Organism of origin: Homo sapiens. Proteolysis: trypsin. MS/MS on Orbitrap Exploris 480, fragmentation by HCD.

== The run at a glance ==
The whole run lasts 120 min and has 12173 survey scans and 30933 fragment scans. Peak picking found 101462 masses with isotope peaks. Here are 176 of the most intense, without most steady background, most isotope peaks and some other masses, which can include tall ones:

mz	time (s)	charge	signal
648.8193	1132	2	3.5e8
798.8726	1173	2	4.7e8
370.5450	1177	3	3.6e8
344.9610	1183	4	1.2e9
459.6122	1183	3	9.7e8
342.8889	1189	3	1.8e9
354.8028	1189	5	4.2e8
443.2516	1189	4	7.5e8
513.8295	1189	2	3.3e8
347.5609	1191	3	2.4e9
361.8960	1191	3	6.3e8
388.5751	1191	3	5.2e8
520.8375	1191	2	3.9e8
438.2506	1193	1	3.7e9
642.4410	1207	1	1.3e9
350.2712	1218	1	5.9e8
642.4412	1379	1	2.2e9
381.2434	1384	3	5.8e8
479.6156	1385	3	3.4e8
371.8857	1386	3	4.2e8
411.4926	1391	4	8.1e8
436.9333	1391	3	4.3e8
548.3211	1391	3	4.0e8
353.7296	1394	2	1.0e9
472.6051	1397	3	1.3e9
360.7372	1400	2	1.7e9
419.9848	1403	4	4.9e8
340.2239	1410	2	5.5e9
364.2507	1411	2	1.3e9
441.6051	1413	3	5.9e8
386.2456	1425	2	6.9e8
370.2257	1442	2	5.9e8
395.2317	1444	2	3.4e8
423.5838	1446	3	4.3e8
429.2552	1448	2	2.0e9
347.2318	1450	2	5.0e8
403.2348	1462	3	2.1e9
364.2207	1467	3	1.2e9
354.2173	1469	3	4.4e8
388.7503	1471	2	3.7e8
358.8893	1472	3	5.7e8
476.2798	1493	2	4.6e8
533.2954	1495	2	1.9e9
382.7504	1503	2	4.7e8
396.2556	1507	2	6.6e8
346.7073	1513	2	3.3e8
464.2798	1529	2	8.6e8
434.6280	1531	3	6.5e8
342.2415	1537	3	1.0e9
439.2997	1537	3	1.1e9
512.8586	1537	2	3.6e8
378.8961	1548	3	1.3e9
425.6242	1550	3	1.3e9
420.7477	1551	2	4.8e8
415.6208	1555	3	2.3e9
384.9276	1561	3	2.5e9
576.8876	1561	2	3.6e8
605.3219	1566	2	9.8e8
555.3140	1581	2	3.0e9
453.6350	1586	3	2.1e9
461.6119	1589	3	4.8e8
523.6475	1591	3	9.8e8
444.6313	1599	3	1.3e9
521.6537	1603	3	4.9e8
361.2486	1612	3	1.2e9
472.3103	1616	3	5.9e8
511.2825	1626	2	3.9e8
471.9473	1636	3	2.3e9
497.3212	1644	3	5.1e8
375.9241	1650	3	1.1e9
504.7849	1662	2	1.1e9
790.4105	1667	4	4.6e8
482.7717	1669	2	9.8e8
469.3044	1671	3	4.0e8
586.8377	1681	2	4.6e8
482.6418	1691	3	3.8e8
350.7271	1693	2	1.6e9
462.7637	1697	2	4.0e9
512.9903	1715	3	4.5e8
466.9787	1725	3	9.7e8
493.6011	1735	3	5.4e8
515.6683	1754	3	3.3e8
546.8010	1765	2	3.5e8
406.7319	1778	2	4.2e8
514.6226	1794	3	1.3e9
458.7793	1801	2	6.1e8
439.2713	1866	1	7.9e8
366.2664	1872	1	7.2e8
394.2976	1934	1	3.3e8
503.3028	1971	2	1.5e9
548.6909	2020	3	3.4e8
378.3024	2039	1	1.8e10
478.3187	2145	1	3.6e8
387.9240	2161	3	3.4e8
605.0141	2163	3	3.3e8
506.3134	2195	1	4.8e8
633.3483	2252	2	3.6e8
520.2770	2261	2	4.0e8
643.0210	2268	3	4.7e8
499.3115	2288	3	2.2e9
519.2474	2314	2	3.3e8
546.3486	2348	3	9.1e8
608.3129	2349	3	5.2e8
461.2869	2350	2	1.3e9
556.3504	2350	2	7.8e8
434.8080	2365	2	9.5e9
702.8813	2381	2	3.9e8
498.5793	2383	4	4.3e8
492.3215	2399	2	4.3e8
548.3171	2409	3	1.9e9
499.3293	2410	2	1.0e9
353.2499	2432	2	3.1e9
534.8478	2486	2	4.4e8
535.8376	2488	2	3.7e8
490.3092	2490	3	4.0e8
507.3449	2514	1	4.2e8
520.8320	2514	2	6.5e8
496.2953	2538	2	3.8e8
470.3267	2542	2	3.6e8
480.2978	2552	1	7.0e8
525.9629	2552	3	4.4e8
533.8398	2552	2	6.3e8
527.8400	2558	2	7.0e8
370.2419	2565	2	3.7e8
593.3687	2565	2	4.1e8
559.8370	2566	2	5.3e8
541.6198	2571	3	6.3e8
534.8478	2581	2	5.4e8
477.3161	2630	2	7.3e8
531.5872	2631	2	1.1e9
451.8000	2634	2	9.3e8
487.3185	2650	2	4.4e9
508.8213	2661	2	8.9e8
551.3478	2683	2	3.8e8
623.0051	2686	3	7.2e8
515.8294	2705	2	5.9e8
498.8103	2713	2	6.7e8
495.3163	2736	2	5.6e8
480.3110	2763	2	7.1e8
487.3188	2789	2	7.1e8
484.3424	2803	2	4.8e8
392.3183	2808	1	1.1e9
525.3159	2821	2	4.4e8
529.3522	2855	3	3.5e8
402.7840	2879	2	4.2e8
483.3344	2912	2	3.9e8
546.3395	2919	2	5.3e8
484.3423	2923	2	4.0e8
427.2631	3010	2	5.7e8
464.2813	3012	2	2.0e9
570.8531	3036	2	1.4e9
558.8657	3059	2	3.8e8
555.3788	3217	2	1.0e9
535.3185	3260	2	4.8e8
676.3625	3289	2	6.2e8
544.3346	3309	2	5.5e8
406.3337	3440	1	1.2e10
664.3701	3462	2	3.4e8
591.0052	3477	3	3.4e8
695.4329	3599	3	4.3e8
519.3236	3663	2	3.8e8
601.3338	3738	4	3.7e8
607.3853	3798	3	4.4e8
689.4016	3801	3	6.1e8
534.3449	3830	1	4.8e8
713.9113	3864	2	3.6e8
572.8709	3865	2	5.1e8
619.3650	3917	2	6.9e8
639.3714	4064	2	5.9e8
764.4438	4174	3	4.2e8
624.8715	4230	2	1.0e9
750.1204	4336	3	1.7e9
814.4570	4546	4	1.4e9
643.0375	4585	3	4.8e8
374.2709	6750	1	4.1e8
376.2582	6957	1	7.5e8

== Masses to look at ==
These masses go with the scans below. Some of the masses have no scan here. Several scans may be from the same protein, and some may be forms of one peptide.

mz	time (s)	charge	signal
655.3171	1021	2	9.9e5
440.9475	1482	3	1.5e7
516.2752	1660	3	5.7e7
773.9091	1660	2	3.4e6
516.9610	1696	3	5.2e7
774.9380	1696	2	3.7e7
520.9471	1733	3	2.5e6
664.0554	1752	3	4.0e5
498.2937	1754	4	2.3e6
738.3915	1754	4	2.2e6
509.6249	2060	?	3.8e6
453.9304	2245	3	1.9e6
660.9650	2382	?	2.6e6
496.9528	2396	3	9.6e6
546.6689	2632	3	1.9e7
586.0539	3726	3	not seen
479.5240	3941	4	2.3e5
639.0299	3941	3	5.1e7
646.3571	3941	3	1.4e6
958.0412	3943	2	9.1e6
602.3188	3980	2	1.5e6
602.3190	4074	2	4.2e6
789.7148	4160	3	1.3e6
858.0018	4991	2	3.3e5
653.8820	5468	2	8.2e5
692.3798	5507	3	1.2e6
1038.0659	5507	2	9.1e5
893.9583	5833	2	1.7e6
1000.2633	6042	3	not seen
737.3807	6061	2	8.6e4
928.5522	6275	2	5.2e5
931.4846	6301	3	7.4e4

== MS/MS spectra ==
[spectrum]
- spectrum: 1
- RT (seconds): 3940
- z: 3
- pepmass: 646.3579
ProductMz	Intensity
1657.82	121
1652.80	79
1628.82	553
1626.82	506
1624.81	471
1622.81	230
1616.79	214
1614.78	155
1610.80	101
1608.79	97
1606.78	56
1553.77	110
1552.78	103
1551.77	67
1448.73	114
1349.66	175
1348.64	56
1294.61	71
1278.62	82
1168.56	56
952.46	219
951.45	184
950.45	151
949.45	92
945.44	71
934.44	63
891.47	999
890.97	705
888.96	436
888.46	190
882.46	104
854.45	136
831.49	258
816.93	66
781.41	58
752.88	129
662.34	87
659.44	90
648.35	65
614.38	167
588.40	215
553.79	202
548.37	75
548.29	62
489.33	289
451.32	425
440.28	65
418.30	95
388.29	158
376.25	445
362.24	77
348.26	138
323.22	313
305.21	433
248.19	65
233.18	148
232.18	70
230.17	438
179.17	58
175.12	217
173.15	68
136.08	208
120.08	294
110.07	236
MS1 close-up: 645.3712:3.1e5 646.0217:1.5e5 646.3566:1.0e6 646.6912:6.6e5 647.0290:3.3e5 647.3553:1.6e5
Explained peaks: 451.32 y1 +K(tmtpro) | 614.38 y2 +Y | 553.79 y6²⁺ | 1278.62 y8 +GD | 1349.66 y9 +A | 1448.73 y10 +V | 781.41 y11²⁺ +I | 376.25 b1 +(tmtpro)-A | 489.33 b2 +I | 588.40 b3 +V | 659.44 b4 +A | 831.49 b6 +GD | 348.26 a1 | 136.08 immonium Y | 305.21 cleaved tag
Plausible peptides: {"(tmtpro)-AIVAGDQNVEYK(tmtpro) with a sodium ion in place of a proton (+21.982 Da) (unlocalised)": "high, 90%"}
Source protein: Isoform 4 of Four and a half LIM domains protein 1 (FHL1, Q13642-4) (or a close relative)

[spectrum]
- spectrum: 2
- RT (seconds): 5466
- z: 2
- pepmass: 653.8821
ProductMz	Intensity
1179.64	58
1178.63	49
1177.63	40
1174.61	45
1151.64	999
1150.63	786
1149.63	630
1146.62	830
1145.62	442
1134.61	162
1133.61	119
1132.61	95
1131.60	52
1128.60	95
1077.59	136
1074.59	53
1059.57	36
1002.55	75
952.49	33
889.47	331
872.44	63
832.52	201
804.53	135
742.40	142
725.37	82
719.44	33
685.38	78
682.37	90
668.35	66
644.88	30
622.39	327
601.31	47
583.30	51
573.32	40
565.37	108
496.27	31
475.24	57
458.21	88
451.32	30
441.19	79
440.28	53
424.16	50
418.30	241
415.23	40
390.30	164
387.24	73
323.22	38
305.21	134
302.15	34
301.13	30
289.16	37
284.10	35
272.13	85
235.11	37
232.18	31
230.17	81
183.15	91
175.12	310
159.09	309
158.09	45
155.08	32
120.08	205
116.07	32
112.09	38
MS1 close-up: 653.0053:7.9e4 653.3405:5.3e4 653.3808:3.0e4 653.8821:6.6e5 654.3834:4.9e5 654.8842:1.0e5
Explained peaks: 175.12 y1 +R | 289.16 y2 +N | 475.24 y3 +W | 685.38 y5 +PI | 742.40 y6 +G | 889.47 y7 +F | 418.30 b1 +(tmtpro)-I | 565.37 b2 +F | 622.39 b3 +G | 719.44 b4 +P | 832.52 b5 +I | 158.09 y1-NH3 | 272.13 y2-NH3 | 458.21 y3-NH3 | 668.35 y5-NH3 | 725.37 y6-NH3 | 872.44 y7-NH3 | 390.30 a1 | 804.53 a5 | 644.88 parent-H2O²⁺ | 302.15 FGP internal | 415.23 FGPI internal | 112.09 immonium R-NH3 | 120.08 immonium F | 159.09 immonium W | 305.21 cleaved tag
Plausible peptides: {"(tmtpro)-IFGPIWNR": "very high, 99%"}
Source protein: Glucose-6-phosphate 1-dehydrogenase (G6PD, P11413)

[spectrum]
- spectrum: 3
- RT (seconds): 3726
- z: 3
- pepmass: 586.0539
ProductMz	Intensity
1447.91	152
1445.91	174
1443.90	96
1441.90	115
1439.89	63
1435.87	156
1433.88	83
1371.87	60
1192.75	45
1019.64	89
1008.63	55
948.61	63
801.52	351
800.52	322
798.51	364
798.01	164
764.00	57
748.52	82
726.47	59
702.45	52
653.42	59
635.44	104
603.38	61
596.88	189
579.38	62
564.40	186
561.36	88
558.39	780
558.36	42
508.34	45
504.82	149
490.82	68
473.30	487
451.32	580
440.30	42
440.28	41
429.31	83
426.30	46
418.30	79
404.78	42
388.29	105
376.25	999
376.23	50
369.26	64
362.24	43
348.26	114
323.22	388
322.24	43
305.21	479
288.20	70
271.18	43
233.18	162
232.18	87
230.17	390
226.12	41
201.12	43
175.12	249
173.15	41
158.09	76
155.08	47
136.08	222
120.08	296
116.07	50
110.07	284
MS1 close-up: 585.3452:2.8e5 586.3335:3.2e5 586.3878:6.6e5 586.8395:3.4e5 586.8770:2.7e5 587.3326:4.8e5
Explained peaks: 451.32 y1 +K(tmtpro) | 564.40 y2 +L | 635.44 y3 +A | 748.52 y4 +L | 948.61 y6 +AE | 1019.64 y7 +A | 369.26 b1²⁺ +(tmtpro)-K(tmtpro) | 404.78 b2²⁺ +A | 440.30 b3²⁺ +A | 1008.63 b4 +E | 504.82 b4²⁺ | 561.36 b5²⁺ +L | 1192.75 b6 +A | 596.88 b6²⁺ | 653.42 b7²⁺ +L | 305.21 cleaved tag
Plausible peptides: {"(tmtpro)-K(tmtpro)AAELALK(tmtpro)": "very high, 99%"}
Source protein: Proteasome adapter and scaffold protein ECM29 (ECPAS, Q5VYK3)

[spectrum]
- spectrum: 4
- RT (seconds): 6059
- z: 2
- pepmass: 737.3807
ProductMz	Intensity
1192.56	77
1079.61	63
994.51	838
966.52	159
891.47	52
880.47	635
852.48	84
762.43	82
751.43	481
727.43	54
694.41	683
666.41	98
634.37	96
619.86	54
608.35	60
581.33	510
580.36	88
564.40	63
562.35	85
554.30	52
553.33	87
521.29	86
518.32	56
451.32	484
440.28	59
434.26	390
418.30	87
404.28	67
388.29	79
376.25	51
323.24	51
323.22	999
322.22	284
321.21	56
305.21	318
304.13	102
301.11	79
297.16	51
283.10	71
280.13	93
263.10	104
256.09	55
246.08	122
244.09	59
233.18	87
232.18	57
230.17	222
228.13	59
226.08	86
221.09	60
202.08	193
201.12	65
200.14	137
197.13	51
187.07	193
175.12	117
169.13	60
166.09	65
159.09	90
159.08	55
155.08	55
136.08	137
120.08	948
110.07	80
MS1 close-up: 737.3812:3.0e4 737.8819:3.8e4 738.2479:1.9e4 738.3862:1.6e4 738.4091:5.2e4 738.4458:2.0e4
Explained peaks: 166.09 y1 +F | 280.13 y2 +N | 434.26 b1 +(tmtpro)-E | 581.33 b2 +F | 694.41 b3 +L | 751.43 b4 +G | 880.47 b5 +E | 994.51 b6 +N | 263.10 y2-NH3 | 553.33 a2 | 666.41 a3 | 852.48 a5 | 966.52 a6 | 159.08 GE-CO internal | 187.07 GE internal | 200.14 NI-CO internal | 201.12 IS internal | 202.08 SN internal | 226.08 EN-H2O internal | 228.13 NI internal | 244.09 EN internal | 283.10 GEN-H2O internal | 301.11 GEN internal | 120.08 immonium F | 305.21 cleaved tag
Plausible peptides: {"(tmtpro)-EFLGENISNF": "very high, 99%"}
Source protein: Apolipoprotein L1 (APOL1, O14791)

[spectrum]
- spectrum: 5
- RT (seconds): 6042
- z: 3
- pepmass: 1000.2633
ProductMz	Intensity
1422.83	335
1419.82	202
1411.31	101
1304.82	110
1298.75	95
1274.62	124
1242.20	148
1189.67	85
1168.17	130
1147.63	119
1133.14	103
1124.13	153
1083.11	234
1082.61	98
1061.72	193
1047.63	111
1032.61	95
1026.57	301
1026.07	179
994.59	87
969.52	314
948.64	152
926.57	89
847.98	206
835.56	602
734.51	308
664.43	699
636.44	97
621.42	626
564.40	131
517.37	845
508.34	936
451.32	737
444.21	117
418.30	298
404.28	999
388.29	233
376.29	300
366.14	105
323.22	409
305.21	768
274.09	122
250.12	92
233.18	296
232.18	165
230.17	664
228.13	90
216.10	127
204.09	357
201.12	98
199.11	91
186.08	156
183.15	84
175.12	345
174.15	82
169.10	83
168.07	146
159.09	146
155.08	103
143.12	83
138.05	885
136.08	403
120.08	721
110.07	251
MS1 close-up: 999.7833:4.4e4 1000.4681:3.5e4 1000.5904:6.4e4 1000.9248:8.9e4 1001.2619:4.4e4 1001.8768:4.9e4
Explained peaks: 451.32 y1 +K(tmtpro) | 508.34 y2 +G | 621.42 y3 +I | 734.51 y4 +I | 835.56 y5 +T | 948.64 y6 +I | 1061.72 y7 +L | 1304.82 y9 +QD | 926.57 y11²⁺ +K(tmtpro)D | 1168.17 y16²⁺ | 404.28 b1 +(tmtpro)-V | 517.37 b2 +I | 664.43 b3 +F | 1032.61 b7 | 1147.63 b8 +D | 847.98 b10²⁺ +K(tmtpro)D | 969.52 b12²⁺ +QD | 1026.07 b13²⁺ +L | 1082.61 b14²⁺ +I | 1133.14 b15²⁺ +T | 1189.67 b16²⁺ +I | 1124.13 b15-H2O²⁺ | 376.29 a1 | 636.44 a3 | 994.59 parent-NH3³⁺ | 169.10 PA internal | 120.08 immonium F | 305.21 cleaved tag | 1026.57 b13²⁺+i | 1083.11 b14²⁺+i
Plausible peptides: {"(tmtpro)-VIFPAAEDK(tmtpro)DQDLITIIGK(tmtpro)": "high, 90%"}
Source protein: Vigilin (HDLBP, Q00341)

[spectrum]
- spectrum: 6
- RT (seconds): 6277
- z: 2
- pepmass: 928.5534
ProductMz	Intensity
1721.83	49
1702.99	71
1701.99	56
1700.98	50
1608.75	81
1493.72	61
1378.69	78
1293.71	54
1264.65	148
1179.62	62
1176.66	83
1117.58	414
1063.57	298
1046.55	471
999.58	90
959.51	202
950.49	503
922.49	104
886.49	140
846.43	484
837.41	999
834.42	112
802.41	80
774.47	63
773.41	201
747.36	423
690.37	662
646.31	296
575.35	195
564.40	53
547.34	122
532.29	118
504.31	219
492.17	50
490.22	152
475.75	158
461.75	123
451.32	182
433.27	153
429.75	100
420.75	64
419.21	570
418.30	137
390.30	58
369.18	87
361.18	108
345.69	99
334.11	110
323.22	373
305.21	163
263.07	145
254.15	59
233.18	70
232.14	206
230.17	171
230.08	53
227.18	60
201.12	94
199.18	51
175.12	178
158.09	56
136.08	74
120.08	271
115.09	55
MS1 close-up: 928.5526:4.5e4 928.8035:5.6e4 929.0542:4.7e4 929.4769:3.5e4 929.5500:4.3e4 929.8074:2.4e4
Explained peaks: 451.32 y1 +K(tmtpro) | 564.40 y2 +L | 418.30 b1 +(tmtpro)-L | 547.34 b2 +E | 774.47 b4 +IN | 1179.62 b7 +FEE | 390.30 a1 | 120.08 immonium F | 305.21 cleaved tag
Plausible peptides: {"(tmtpro)-LEINFEELLK(tmtpro)": "high, 90%"}
Source protein: Nexilin (NEXN, Q0ZGT2)
Probable co-eluting peptide: (tmtpro)-QAADM(ox)ILLDDNFASIVTGVEEGR [z=3] - 175.12 y1 | 232.14 y2 | 361.18 y3 | 490.22 y4 | 504.31 b2 | 575.35 b3 | 646.31 y6 | 690.37 b4 | 747.36 y7 | 837.41 b5 | 846.43 y8 | 950.49 b6 | 959.51 y9 | 1046.55 y10 | 1063.57 b7 | 1117.58 y11 | 1176.66 b8 | 1264.65 y12 | 1378.69 y13 | 1493.72 y14 | 1608.75 y15 | 1721.83 y16

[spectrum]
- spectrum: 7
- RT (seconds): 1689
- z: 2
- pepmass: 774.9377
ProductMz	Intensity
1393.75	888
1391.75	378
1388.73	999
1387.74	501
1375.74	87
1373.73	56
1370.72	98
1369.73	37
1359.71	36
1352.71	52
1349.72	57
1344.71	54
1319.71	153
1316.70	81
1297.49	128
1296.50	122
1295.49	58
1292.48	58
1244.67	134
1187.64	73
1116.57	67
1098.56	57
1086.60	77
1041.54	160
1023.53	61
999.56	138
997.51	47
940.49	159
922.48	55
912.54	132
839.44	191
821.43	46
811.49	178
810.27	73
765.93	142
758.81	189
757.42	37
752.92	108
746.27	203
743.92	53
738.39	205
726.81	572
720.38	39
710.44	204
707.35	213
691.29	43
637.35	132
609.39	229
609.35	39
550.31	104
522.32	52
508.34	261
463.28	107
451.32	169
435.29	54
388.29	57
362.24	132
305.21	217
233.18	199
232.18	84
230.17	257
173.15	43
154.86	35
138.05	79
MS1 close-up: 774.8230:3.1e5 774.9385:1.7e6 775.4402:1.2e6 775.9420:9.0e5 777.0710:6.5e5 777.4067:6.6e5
Explained peaks: 451.32 y1 +K(tmtpro) | 508.34 y2 +G | 609.39 y3 +T | 710.44 y4 +T | 811.49 y5 +T | 912.54 y6 +T | 999.56 y7 +S | 1086.60 y8 +S | 1187.64 y9 +T | 362.24 b1 +(tmtpro)-G | 463.28 b2 +T | 550.31 b3 +S | 637.35 b4 +S | 738.39 b5 +T | 839.44 b6 +T | 940.49 b7 +T | 1041.54 b8 +T | 1098.56 b9 +G | 720.38 b5-H2O | 821.43 b6-H2O | 922.48 b7-H2O | 1023.53 b8-H2O | 435.29 a2 | 522.32 a3 | 609.35 a4 | 765.93 parent-H2O²⁺ | 305.21 cleaved tag
Plausible peptides: {"(tmtpro)-GTSSTTTTGK(tmtpro)": "very high, 99%"}
Source protein: Plasminogen (PLG, P00747)

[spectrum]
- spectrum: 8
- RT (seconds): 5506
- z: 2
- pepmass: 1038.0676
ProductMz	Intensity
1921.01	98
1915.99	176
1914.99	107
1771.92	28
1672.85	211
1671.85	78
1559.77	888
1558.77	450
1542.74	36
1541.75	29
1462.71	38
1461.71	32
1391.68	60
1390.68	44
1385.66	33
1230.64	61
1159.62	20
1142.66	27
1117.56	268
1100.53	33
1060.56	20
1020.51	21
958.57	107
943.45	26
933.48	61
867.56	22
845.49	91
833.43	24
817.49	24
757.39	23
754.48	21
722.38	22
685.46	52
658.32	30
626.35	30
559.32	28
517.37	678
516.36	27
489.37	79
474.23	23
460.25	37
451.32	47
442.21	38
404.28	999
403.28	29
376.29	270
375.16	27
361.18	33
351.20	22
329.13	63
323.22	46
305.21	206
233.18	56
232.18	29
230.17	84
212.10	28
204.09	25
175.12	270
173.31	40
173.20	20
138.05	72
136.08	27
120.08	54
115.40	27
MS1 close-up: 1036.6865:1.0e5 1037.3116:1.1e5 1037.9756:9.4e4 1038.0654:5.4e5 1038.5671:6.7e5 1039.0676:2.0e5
Explained peaks: 175.12 y1 +R | 361.18 y3 +AD | 460.25 y4 +V | 559.32 y5 +V | 722.38 y6 +Y | 933.48 y8 +PN | 1020.51 y9 +S | 1117.56 y10 +P | 1230.64 y11 +L | 1390.68 y12 +C(cam) | 1461.71 y13 +A | 1558.77 y14 +P | 1671.85 y15 +I | 404.28 b1 +(tmtpro)-V | 517.37 b2 +I | 685.46 b4 +PA | 845.49 b5 +C(cam) | 958.57 b6 +L | 1142.66 b8 +PS | 1100.53 y10-NH3 | 376.29 a1 | 489.37 a2 | 817.49 a5 | 212.10 PN internal | 329.13 PAC(cam) internal | 375.16 PNY internal | 442.21 IPAC(cam) internal | 474.23 PNYV internal | 658.32 PSPNYV internal | 136.08 immonium Y | 305.21 cleaved tag | 1391.68 y12+i | 1462.71 y13+i
Plausible peptides: {"(tmtpro)-VIPAC(cam)LPSPNYVVADR": "very high, 99%"}
Source protein: Plasminogen (PLG, P00747)

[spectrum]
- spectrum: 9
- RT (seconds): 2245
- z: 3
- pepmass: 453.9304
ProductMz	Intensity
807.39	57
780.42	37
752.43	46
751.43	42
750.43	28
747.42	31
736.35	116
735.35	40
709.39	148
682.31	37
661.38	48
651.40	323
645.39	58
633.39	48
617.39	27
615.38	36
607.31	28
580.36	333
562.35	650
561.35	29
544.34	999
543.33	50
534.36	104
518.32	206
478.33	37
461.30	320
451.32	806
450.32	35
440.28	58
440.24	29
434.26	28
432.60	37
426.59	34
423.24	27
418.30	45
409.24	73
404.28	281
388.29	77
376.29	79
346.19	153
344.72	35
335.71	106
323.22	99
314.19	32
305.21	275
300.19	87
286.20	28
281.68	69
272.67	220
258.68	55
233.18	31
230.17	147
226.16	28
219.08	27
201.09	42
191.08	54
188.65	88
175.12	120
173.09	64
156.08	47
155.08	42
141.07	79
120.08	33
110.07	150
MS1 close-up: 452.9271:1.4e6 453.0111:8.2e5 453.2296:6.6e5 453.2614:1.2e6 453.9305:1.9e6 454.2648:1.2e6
Explained peaks: 451.32 y1 +K(tmtpro) | 226.16 y1²⁺ | 580.36 y2 +E | 651.40 y3 +A | 404.28 b1 +(tmtpro)-V | 461.30 b2 +G | 562.35 b3 +T | 709.39 b4 +M(ox) | 780.42 b5 +A | 281.68 y2-H2O²⁺ | 633.39 y3-H2O | 544.34 b3-H2O | 645.39 b4-CH4SO | 376.29 a1 | 534.36 a3 | 752.43 a5 | 432.60 parent-CH4SO³⁺ | 173.09 AE-CO internal | 191.08 M(ox)A-CO internal | 201.09 AE internal | 219.08 M(ox)A internal | 305.21 cleaved tag
Plausible peptides: {"(tmtpro)-VGTM(ox)AEK(tmtpro)": "very high, 99%"}
Source protein: Isoform 4 of Four and a half LIM domains protein 1 (FHL1, Q13642-4) (or a close relative)

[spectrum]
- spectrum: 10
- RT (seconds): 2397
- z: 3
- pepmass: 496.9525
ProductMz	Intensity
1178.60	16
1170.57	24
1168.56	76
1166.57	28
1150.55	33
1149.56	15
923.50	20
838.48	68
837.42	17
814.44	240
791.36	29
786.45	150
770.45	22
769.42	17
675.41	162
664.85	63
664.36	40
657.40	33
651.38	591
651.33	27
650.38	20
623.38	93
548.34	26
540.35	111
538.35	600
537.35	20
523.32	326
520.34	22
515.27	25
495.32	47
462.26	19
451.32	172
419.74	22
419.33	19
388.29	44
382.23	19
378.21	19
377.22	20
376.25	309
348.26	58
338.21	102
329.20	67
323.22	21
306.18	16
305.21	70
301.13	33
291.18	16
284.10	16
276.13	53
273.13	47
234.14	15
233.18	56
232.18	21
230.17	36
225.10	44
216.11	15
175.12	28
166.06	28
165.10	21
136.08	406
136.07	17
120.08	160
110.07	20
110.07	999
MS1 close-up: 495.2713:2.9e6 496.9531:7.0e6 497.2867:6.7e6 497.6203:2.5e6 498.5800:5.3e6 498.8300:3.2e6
Explained peaks: 451.32 y1 +K(tmtpro) | 538.35 y2 +S | 675.41 y3 +H | 338.21 y3²⁺ | 838.48 y4 +Y | 419.74 y4²⁺ | 376.25 b1 +(tmtpro)-A | 523.32 b2 +F | 651.38 b3 +Q | 814.44 b4 +Y | 520.34 y2-H2O | 657.40 y3-H2O | 329.20 y3-H2O²⁺ | 348.26 a1 | 495.32 a2 | 623.38 a3 | 786.45 a4 | 225.10 HS internal | 273.13 YH-CO internal | 276.13 FQ internal | 301.13 YH internal | 110.07 immonium H | 120.08 immonium F | 136.08 immonium Y | 305.21 cleaved tag
Plausible peptides: {"(tmtpro)-AFQYHSK(tmtpro)": "very high, 99%"}
Source protein: Plasminogen (PLG, P00747) (or a close relative)

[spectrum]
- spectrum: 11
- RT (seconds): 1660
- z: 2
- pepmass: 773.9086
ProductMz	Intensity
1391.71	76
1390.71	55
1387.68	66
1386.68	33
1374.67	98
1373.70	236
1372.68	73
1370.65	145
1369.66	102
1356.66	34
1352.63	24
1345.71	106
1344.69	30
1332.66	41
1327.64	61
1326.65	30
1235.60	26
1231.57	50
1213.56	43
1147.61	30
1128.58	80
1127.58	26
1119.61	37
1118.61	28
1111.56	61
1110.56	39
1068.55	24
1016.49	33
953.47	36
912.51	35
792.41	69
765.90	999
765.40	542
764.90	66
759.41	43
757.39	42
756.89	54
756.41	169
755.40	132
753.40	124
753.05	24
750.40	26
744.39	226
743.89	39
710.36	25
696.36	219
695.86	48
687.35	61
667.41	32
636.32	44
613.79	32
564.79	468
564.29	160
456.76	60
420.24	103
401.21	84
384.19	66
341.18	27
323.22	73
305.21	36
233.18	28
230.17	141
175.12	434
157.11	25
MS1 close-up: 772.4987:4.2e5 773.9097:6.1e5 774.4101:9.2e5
Explained peaks: 175.12 y1 +R | 401.21 y3 +PE | 755.40 y7 | 1127.58 y10 +SER | 564.29 y10²⁺ | 420.24 b1 +(tmtpro)-D | 636.32 b3 +SE | 792.41 b4 +R | 157.11 y1-H2O | 384.19 y3-NH3 | 1110.56 y10-NH3 | 1016.49 b7-NH3 | 764.90 parent-H2O²⁺ | 305.21 cleaved tag
Plausible peptides: {"(tmtpro)-DSERPSGIPER": "very high, 98%"}
Source protein: Immunoglobulin lambda variable 3-27 (IGLV3-27, P01718) (or a close relative)

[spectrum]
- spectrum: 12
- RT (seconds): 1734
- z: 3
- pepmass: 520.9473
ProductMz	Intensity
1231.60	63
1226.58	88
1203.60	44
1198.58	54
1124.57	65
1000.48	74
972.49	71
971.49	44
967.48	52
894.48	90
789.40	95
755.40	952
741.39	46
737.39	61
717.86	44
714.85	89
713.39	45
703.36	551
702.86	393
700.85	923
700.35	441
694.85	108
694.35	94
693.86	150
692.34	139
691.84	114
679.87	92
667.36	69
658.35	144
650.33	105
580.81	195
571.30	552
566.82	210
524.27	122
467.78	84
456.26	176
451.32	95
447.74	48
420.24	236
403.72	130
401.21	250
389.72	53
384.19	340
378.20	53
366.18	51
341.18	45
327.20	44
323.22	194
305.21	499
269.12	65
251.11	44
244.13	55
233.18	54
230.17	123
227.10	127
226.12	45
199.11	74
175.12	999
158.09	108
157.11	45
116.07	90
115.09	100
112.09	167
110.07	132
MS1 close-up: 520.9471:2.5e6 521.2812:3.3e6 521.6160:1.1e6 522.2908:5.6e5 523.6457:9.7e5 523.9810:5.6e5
Against scan 11, the neutral mass is about 14.02 Da heavier. The peaks in common include that scan's b1, y1, y3 and y7. Moved by the same mass, divided by the ion's charge: scan 11's b3 to 650.33, y10²⁺ to 571.30.
Explained peaks: 175.12 y1 +R | 401.21 y3 +PE | 658.35 y6 +SGI | 755.40 y7 +P | 378.20 y7²⁺ | 456.26 y8²⁺ +R | 571.30 y10²⁺ +SE(me) | 420.24 b1 +(tmtpro)-D | 650.33 b3 +SE(me) | 403.72 b4²⁺ +R | 524.27 b7²⁺ +PSG | 580.81 b8²⁺ +I | 693.86 b10²⁺ +PE | 157.11 y1-H2O | 158.09 y1-NH3 | 384.19 y3-NH3 | 737.39 y7-H2O | 894.48 y8-NH3 | 447.74 y8-NH3²⁺ | 1124.57 y10-NH3 | 789.40 b4-NH3 | 199.11 PE-CO internal | 227.10 PE internal | 112.09 immonium R-NH3 | 305.21 cleaved tag
Plausible peptides: {"(tmtpro)-DSE(me)RPSGIPER": "high, 90%"}
Source protein: Immunoglobulin lambda variable 3-27 (IGLV3-27, P01718) (or a close relative)

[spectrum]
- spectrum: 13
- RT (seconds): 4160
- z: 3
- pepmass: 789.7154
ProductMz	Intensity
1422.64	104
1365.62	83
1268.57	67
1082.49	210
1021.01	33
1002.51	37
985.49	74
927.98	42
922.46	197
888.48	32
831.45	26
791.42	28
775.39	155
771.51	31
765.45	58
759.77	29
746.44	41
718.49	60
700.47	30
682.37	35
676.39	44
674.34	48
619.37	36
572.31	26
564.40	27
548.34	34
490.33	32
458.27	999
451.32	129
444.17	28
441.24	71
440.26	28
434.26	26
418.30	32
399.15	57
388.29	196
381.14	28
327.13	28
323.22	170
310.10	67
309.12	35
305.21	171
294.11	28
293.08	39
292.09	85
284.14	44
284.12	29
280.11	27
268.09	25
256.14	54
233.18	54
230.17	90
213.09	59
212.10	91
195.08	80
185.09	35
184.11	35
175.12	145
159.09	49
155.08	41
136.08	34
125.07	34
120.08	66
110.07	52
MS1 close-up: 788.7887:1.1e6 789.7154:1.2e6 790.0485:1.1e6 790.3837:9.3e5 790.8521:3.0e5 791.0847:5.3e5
Explained peaks: 175.12 y1 +R | 458.27 y4 +PSV | 674.34 y6 +TD | 775.39 y7 +T | 922.46 y8 +F | 1082.49 y9 +C(cam) | 1268.57 y10 +W | 1365.62 y11 +P | 1422.64 y12 +G | 927.98 y13²⁺ +K(tmtpro) | 985.49 y14²⁺ +D | 1021.01 y15²⁺ +A | 212.10 b2 +NP | 327.13 b3 +D | 1002.51 b7 | 440.26 y4-H2O | 441.24 y4-NH3 | 195.08 b2-NH3 | 309.12 b3-H2O | 310.10 b3-NH3 | 381.14 b4-NH3 | 184.11 a2 | 155.08 GP internal | 185.09 PS internal | 213.09 PD internal | 256.14 PW-CO internal | 284.12 PDA internal | 284.14 PW internal | 399.15 PDAD internal | 444.17 PWC(cam) internal | 490.33 K(tmtpro)G internal | 548.34 DK(tmtpro) internal | 619.37 ADK(tmtpro) internal | 676.39 ADK(tmtpro)G internal | 831.45 PDADK(tmtpro) internal | 888.48 PDADK(tmtpro)G internal | 120.08 immonium F | 159.09 immonium W | 305.21 cleaved tag
Plausible peptides: {"NPDADK(tmtpro)GPWC(cam)FTTDPSVR": "very high, 99%"}
Source protein: Plasminogen (PLG, P00747)

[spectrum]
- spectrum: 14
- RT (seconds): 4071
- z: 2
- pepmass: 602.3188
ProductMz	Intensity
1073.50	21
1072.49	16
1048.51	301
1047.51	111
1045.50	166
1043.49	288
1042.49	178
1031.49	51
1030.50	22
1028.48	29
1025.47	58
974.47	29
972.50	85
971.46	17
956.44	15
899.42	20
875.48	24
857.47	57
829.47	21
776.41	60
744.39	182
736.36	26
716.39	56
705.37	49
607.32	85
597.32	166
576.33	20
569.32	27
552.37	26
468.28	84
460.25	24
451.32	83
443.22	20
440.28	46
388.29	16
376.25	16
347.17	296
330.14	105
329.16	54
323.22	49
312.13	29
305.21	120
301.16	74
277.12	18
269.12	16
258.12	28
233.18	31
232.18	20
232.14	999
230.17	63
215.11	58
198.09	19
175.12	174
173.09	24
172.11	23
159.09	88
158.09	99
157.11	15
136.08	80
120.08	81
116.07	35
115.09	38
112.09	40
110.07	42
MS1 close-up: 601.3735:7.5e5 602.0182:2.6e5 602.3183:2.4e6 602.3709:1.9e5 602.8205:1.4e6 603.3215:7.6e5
Explained peaks: 175.12 y1 +R | 232.14 y2 +G | 347.17 y3 +N(deam) | 460.25 y4 +L | 607.32 y5 +F | 736.36 y6 +E | 468.28 b1 +(tmtpro)-Y | 597.32 b2 +E | 744.39 b3 +F | 857.47 b4 +L | 972.50 b5 +N(deam) | 157.11 y1-H2O | 158.09 y1-NH3 | 215.11 y2-NH3 | 329.16 y3-H2O | 330.14 y3-NH3 | 443.22 y4-NH3 | 440.28 a1 | 569.32 a2 | 716.39 a3 | 829.47 a4 | 277.12 EF internal | 112.09 immonium R-NH3 | 120.08 immonium F | 136.08 immonium Y | 305.21 cleaved tag
Plausible peptides: {"(tmtpro)-YEFLN(deam)GR": "very high, 99%"}
Source protein: Plasminogen (PLG, P00747)

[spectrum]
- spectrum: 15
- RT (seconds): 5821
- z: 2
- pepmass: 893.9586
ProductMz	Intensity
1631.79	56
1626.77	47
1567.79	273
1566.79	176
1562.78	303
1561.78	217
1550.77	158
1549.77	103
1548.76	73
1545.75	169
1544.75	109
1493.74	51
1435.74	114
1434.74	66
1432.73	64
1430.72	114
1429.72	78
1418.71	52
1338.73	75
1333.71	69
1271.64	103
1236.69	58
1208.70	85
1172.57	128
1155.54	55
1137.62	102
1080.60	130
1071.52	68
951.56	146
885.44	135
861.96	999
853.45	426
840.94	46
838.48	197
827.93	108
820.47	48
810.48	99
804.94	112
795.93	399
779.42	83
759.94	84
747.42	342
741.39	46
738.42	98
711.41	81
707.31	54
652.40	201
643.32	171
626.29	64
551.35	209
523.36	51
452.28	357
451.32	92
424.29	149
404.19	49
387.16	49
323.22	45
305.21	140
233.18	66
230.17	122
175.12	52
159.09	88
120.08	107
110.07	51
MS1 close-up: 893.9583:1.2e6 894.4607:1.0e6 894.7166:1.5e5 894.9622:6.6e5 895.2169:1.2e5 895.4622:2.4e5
Explained peaks: 404.19 y3 +RN(deam)N | 707.31 y6 +GVM(ox) | 452.28 b1 +(tmtpro)-F | 551.35 b2 +V | 652.40 b3 +T | 838.48 b4 +W | 951.56 b5 +I | 1080.60 b6 +E | 1137.62 b7 +G | 1236.69 b8 +V | 827.93 b11²⁺ +M(ox)RN(deam) | 387.16 y3-NH3 | 643.32 y6-CH4SO | 1071.52 y9-CH4SO | 1172.57 y10-CH4SO | 1271.64 y11-CH4SO | 820.47 b4-H2O | 424.29 a1 | 523.36 a2 | 810.48 a4 | 1208.70 a8 | 861.96 parent-CH4SO²⁺ | 885.44 parent-NH3²⁺ | 120.08 immonium F | 159.09 immonium W | 305.21 cleaved tag
Plausible peptides: {"(tmtpro)-FVTWIEGVM(ox)RN(deam)N": "low, 55%", "(tmtpro)-FVTWIEGVM(ox)RNN(deam)": "low, 45%"}
Source protein: Plasminogen (PLG, P00747)

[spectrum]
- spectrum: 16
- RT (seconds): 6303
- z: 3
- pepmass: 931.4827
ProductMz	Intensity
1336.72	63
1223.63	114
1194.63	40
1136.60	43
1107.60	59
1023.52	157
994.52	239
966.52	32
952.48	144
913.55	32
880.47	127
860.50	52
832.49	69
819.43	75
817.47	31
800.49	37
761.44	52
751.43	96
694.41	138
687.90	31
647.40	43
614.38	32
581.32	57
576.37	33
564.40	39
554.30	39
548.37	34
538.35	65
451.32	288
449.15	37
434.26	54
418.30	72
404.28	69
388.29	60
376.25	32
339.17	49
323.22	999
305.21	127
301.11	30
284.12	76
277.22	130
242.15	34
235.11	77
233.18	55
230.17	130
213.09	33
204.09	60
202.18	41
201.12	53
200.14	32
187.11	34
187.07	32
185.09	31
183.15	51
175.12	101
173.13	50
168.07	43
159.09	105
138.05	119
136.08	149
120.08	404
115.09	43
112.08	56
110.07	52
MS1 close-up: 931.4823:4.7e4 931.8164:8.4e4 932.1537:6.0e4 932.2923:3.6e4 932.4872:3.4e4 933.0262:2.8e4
Against scan 4, this peptide measures about 1318.68 Da heavier. The peaks in common include that scan's b1, b2, b3, b4, b5 and b6.
Explained peaks: 175.12 y1 +R | 952.48 y8 | 1023.52 y9 +A | 1136.60 y10 +L | 1223.63 y11 +S | 1336.72 y12 +L | 434.26 b1 +(tmtpro)-E | 581.32 b2 +F | 694.41 b3 +L | 751.43 b4 +G | 880.47 b5 +E | 994.52 b6 +N | 1107.60 b7 +I | 1194.63 b8 +S | 966.52 a6 | 242.15 LAG internal | 301.11 GEN internal | 120.08 immonium F | 136.08 immonium Y | 305.21 cleaved tag
Plausible peptides: {"(tmtpro)-EFLGENISN(deam)FLSLAGNTYQLTR": "high, 85%"}
Source protein: Apolipoprotein L1 (APOL1, O14791)

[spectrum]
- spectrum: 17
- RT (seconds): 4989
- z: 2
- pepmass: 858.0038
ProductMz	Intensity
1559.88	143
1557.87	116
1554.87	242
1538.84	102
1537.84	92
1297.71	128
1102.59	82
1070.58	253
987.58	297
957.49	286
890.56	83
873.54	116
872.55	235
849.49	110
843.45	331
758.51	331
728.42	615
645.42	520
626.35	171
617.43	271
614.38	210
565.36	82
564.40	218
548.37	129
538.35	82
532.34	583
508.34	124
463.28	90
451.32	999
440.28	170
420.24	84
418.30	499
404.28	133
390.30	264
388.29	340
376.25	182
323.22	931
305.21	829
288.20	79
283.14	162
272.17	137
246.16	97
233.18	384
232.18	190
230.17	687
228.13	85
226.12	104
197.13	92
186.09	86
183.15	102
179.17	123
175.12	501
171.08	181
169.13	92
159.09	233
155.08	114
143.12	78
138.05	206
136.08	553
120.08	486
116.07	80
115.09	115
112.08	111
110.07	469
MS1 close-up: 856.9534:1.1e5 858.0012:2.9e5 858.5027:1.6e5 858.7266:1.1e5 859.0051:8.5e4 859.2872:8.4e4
Explained peaks: 451.32 y1 +K(tmtpro) | 614.38 y2 +Y | 728.42 y3 +N | 843.45 y4 +N(deam) | 957.49 y5 +N | 1070.58 y6 +L | 1297.71 y8 +NI | 418.30 b1 +(tmtpro)-L | 532.34 b2 +N | 645.42 b3 +I | 758.51 b4 +L | 872.55 b5 +N | 987.58 b6 +N(deam) | 390.30 a1 | 617.43 a3 | 849.49 parent-NH3²⁺ | 228.13 NI internal | 136.08 immonium Y | 305.21 cleaved tag
Plausible peptides: {"(tmtpro)-LNILNN(deam)NYK(tmtpro)": "very high, 99%"}
Source protein: Apolipoprotein L1 (APOL1, O14791)

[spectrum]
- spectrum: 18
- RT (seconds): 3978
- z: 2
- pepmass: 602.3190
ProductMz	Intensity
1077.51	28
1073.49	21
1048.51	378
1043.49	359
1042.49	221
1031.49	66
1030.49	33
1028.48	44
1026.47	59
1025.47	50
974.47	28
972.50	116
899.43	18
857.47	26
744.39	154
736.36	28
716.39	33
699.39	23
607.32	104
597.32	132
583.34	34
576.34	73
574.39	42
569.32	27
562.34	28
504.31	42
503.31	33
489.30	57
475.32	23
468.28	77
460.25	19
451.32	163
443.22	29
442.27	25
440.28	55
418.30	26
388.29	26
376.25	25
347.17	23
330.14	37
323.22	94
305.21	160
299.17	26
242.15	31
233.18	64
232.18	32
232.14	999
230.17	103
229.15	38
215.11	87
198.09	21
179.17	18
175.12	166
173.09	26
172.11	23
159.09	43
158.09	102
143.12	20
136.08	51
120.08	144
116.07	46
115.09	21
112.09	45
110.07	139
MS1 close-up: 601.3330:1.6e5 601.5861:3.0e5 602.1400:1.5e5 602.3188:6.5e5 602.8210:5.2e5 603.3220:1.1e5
Same precursor as scan 14, but 2 min earlier. Shared peaks include that scan's b4, b5, y1, y2, y3, y4, y5 and y6.
Explained peaks: 175.12 y1 +R | 232.14 y2 +G | 347.17 y3 +N(deam) | 460.25 y4 +L | 607.32 y5 +F | 736.36 y6 +E | 468.28 b1 +(tmtpro)-Y | 597.32 b2 +E | 744.39 b3 +F | 857.47 b4 +L | 972.50 b5 +N(deam) | 158.09 y1-NH3 | 215.11 y2-NH3 | 330.14 y3-NH3 | 443.22 y4-NH3 | 440.28 a1 | 569.32 a2 | 716.39 a3 | 112.09 immonium R-NH3 | 120.08 immonium F | 136.08 immonium Y | 305.21 cleaved tag
Plausible peptides: {"(tmtpro)-YEFLN(deam)GR": "very high, 99%"}
Source protein: Plasminogen (PLG, P00747)

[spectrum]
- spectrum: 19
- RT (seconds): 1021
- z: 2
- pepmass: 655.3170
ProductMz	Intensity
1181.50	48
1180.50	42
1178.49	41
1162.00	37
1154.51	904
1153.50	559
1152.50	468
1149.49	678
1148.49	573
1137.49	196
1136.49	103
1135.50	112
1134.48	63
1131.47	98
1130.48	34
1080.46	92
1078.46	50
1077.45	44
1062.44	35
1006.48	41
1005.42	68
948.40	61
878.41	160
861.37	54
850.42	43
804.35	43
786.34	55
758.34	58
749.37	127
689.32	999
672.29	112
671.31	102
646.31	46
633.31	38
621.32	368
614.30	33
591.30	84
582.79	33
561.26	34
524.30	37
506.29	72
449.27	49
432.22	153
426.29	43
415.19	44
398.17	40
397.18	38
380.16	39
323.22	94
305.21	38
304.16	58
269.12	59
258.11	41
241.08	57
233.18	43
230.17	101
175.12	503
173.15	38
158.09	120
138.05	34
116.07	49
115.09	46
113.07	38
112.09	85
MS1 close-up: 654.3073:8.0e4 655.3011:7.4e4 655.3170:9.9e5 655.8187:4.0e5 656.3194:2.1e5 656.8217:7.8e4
Explained peaks: 175.12 y1 +R | 304.16 y2 +E | 432.22 y3 +Q | 561.26 y4 +E | 689.32 y5 +Q | 804.35 y6 +N(deam) | 861.37 y7 +G | 948.40 y8 +S | 449.27 b2 +(tmtpro)-GS | 506.29 b3 +G | 621.32 b4 +N(deam) | 749.37 b5 +Q | 878.41 b6 +E | 1006.48 b7 +Q | 158.09 y1-NH3 | 415.19 y3-NH3 | 671.31 y5-H2O | 672.29 y5-NH3 | 786.34 y6-H2O | 850.42 a6 | 646.31 parent-H2O²⁺ | 112.09 immonium R-NH3 | 305.21 cleaved tag
Plausible peptides: {"(tmtpro)-GSGN(deam)QEQER": "very high, 99%"}
Source protein: Androgen-induced gene 1 protein (AIG1, Q9NVV5)

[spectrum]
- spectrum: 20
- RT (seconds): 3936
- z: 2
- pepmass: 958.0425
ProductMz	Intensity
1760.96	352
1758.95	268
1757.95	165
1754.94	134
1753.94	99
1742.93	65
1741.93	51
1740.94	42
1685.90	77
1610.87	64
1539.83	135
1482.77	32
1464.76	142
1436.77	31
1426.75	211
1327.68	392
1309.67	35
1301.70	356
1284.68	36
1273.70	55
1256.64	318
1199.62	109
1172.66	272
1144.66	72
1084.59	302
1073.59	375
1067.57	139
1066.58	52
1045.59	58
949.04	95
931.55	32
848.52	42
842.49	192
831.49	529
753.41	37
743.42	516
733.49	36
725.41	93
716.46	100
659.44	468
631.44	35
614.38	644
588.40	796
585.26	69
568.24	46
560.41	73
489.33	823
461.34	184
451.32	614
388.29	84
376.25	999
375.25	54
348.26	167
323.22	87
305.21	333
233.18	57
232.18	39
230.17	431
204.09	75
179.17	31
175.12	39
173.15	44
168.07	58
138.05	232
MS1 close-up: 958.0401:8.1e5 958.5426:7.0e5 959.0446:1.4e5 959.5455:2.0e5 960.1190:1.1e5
Against scan 1, the neutral mass is about 21.98 Da lighter. The peaks in common include that scan's b1, b2, b3, b4, b6, y1 and y2. Shifted by that mass: that scan's y8 to 1256.64, y9 to 1327.68, y10 to 1426.75.
Explained peaks: 451.32 y1 +K(tmtpro) | 614.38 y2 +Y | 743.42 y3 +E | 842.49 y4 +V | 1084.59 y6 +QN | 1199.62 y7 +D | 1256.64 y8 +G | 1327.68 y9 +A | 1426.75 y10 +V | 1539.83 y11 +I | 376.25 b1 +(tmtpro)-A | 489.33 b2 +I | 588.40 b3 +V | 659.44 b4 +A | 716.46 b5 +G | 831.49 b6 +D | 1073.59 b8 +QN | 1172.66 b9 +V | 1301.70 b10 +E | 1464.76 b11 +Y | 725.41 y3-H2O | 1066.58 y6-H2O | 1067.57 y6-NH3 | 1309.67 y9-H2O | 1284.68 b10-NH3 | 348.26 a1 | 461.34 a2 | 560.41 a3 | 631.44 a4 | 1045.59 a8 | 1144.66 a9 | 1273.70 a10 | 1436.77 a11 | 949.04 parent-H2O²⁺ | 305.21 cleaved tag
Plausible peptides: {"(tmtpro)-AIVAGDQNVEYK(tmtpro)": "very high, 99%"}
Source protein: Isoform 4 of Four and a half LIM domains protein 1 (FHL1, Q13642-4) (or a close relative)

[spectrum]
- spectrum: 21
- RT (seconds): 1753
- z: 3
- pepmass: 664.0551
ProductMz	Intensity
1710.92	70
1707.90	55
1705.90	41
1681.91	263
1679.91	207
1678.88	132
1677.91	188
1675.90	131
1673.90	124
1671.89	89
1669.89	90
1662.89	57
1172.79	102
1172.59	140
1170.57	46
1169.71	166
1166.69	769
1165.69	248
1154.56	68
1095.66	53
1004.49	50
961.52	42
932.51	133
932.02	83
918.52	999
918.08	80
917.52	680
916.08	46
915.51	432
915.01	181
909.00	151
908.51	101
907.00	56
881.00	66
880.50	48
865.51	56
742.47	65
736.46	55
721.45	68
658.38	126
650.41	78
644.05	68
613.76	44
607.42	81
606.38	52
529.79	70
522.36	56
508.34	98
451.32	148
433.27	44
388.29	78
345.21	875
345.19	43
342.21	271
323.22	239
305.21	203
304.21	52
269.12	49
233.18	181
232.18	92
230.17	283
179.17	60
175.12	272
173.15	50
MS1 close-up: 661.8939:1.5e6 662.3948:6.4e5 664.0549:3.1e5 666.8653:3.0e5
Explained peaks: 175.12 y1 +R | 607.42 y2 +K(tmtpro) | 304.21 y2²⁺ | 736.46 y3 +E | 865.51 y4 +E | 433.27 b1 +(tmtpro)-Q | 658.38 parent-NH3³⁺ | 305.21 cleaved tag
Plausible peptides: {"(tmtpro)-QK(tmtpro)MEEEK(tmtpro)R": "high, 90%"}
Source protein: Nexilin (NEXN, Q0ZGT2)

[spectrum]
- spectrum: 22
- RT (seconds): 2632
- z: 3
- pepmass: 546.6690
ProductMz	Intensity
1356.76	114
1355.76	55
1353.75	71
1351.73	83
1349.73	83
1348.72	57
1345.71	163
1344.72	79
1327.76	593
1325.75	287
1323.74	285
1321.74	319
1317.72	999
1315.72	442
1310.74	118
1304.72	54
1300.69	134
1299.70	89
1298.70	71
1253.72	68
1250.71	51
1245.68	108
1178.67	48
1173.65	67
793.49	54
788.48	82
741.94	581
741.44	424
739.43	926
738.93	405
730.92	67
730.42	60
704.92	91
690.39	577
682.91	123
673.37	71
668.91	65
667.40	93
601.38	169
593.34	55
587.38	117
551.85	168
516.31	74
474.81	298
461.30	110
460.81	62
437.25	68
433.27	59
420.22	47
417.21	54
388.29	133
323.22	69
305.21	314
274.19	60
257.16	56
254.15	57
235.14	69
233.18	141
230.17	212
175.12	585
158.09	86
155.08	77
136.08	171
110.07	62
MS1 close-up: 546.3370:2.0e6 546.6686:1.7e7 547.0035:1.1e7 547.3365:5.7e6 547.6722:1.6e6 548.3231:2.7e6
Explained peaks: 175.12 y1 +R | 274.19 y2 +V | 437.25 y3 +Y | 593.34 y5 +GV | 690.39 y6 +P | 516.31 b2 +(tmtpro)-PN | 474.81 b3²⁺ +K(tmtpro) | 551.85 b5²⁺ +PG | 601.38 b6²⁺ +V | 682.91 b7²⁺ +Y | 158.09 y1-NH3 | 257.16 y2-NH3 | 420.22 y3-NH3 | 673.37 y6-NH3 | 254.15 PGV internal | 417.21 PGVY internal | 587.38 K(tmtpro)PG internal | 136.08 immonium Y | 305.21 cleaved tag
Plausible peptides: {"(tmtpro)-PNK(tmtpro)PGVYVR": "very high, 99%"}
Source protein: Plasminogen (PLG, P00747)

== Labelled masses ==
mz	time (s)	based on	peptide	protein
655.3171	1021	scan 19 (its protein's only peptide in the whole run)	(tmtpro)-GSGN(deam)QEQER	AIG1 (rests on one peptide)
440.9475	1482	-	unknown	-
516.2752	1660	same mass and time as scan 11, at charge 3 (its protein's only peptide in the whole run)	(tmtpro)-DSERPSGIPER	IGLV3-27 (or a close relative) (rests on one peptide)
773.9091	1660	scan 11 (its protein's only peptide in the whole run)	(tmtpro)-DSERPSGIPER	IGLV3-27 (or a close relative) (rests on one peptide)
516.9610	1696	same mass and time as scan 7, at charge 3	(tmtpro)-GTSSTTTTGK(tmtpro)	PLG
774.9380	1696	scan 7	(tmtpro)-GTSSTTTTGK(tmtpro)	PLG
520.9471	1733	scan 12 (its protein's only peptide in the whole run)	(tmtpro)-DSE(me)RPSGIPER	IGLV3-27 (or a close relative) (rests on one peptide)
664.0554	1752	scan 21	(tmtpro)-QK(tmtpro)MEEEK(tmtpro)R	NEXN
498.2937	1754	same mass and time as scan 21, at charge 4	(tmtpro)-QK(tmtpro)MEEEK(tmtpro)R	NEXN
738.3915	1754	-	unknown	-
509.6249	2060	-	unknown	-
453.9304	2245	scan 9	(tmtpro)-VGTM(ox)AEK(tmtpro)	FHL1 (or a close relative)
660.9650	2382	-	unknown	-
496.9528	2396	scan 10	(tmtpro)-AFQYHSK(tmtpro)	PLG (or a close relative)
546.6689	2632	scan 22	(tmtpro)-PNK(tmtpro)PGVYVR	PLG
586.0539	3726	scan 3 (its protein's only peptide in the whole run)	(tmtpro)-K(tmtpro)AAELALK(tmtpro)	ECPAS (rests on one peptide)
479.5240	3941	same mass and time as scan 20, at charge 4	(tmtpro)-AIVAGDQNVEYK(tmtpro)	FHL1 (or a close relative)
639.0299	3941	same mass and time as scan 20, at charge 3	(tmtpro)-AIVAGDQNVEYK(tmtpro)	FHL1 (or a close relative)
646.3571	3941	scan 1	(tmtpro)-AIVAGDQNVEYK(tmtpro) + a sodium ion in place of a proton (+21.982 Da) (site open)	FHL1 (or a close relative)
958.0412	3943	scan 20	(tmtpro)-AIVAGDQNVEYK(tmtpro)	FHL1 (or a close relative)
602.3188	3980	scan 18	(tmtpro)-YEFLN(deam)GR	PLG
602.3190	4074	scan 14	(tmtpro)-YEFLN(deam)GR	PLG
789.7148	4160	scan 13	NPDADK(tmtpro)GPWC(cam)FTTDPSVR	PLG
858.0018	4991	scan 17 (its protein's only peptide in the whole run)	(tmtpro)-LNILNN(deam)NYK(tmtpro)	APOL1 (rests on one peptide)
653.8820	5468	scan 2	(tmtpro)-IFGPIWNR	G6PD
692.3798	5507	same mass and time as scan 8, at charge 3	(tmtpro)-VIPAC(cam)LPSPNYVVADR	PLG
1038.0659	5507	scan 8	(tmtpro)-VIPAC(cam)LPSPNYVVADR	PLG
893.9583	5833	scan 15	(tmtpro)-FVTWIEGVM(ox)RN(deam)N (site uncertain)	PLG
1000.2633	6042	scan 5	(tmtpro)-VIFPAAEDK(tmtpro)DQDLITIIGK(tmtpro)	HDLBP
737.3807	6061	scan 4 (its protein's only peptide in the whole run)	(tmtpro)-EFLGENISNF	APOL1 (rests on one peptide)
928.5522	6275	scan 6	(tmtpro)-LEINFEELLK(tmtpro)	NEXN
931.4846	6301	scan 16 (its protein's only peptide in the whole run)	(tmtpro)-EFLGENISN(deam)FLSLAGNTYQLTR	APOL1 (rests on one peptide)

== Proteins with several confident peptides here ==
- Scans 1, 9 and 20: 2 peptides of Isoform 4 of Four and a half LIM domains protein 1 (FHL1, Q13642-4). These scans cover residues 27-33 and 136-147 of its 309 residues. Each could also come from a close relative.
- Scans 4, 16 and 17: 3 peptides of Apolipoprotein L1 (APOL1, O14791). These scans cover residues 256-277 and 382-390 of its 398 residues.
- Scans 6 and 21: 2 peptides of Nexilin (NEXN, Q0ZGT2). These scans cover residues 374-391 of its 675 residues.
- Scans 7, 8, 10, 13, 14, 15, 18 and 22: 7 peptides of Plasminogen (PLG, P00747). These scans cover residues 63-69, 387-396, 428-445, 681-696, 732-738, 787-795 and 799-810 of its 810 residues. 1 of the peptides could also come from a close relative.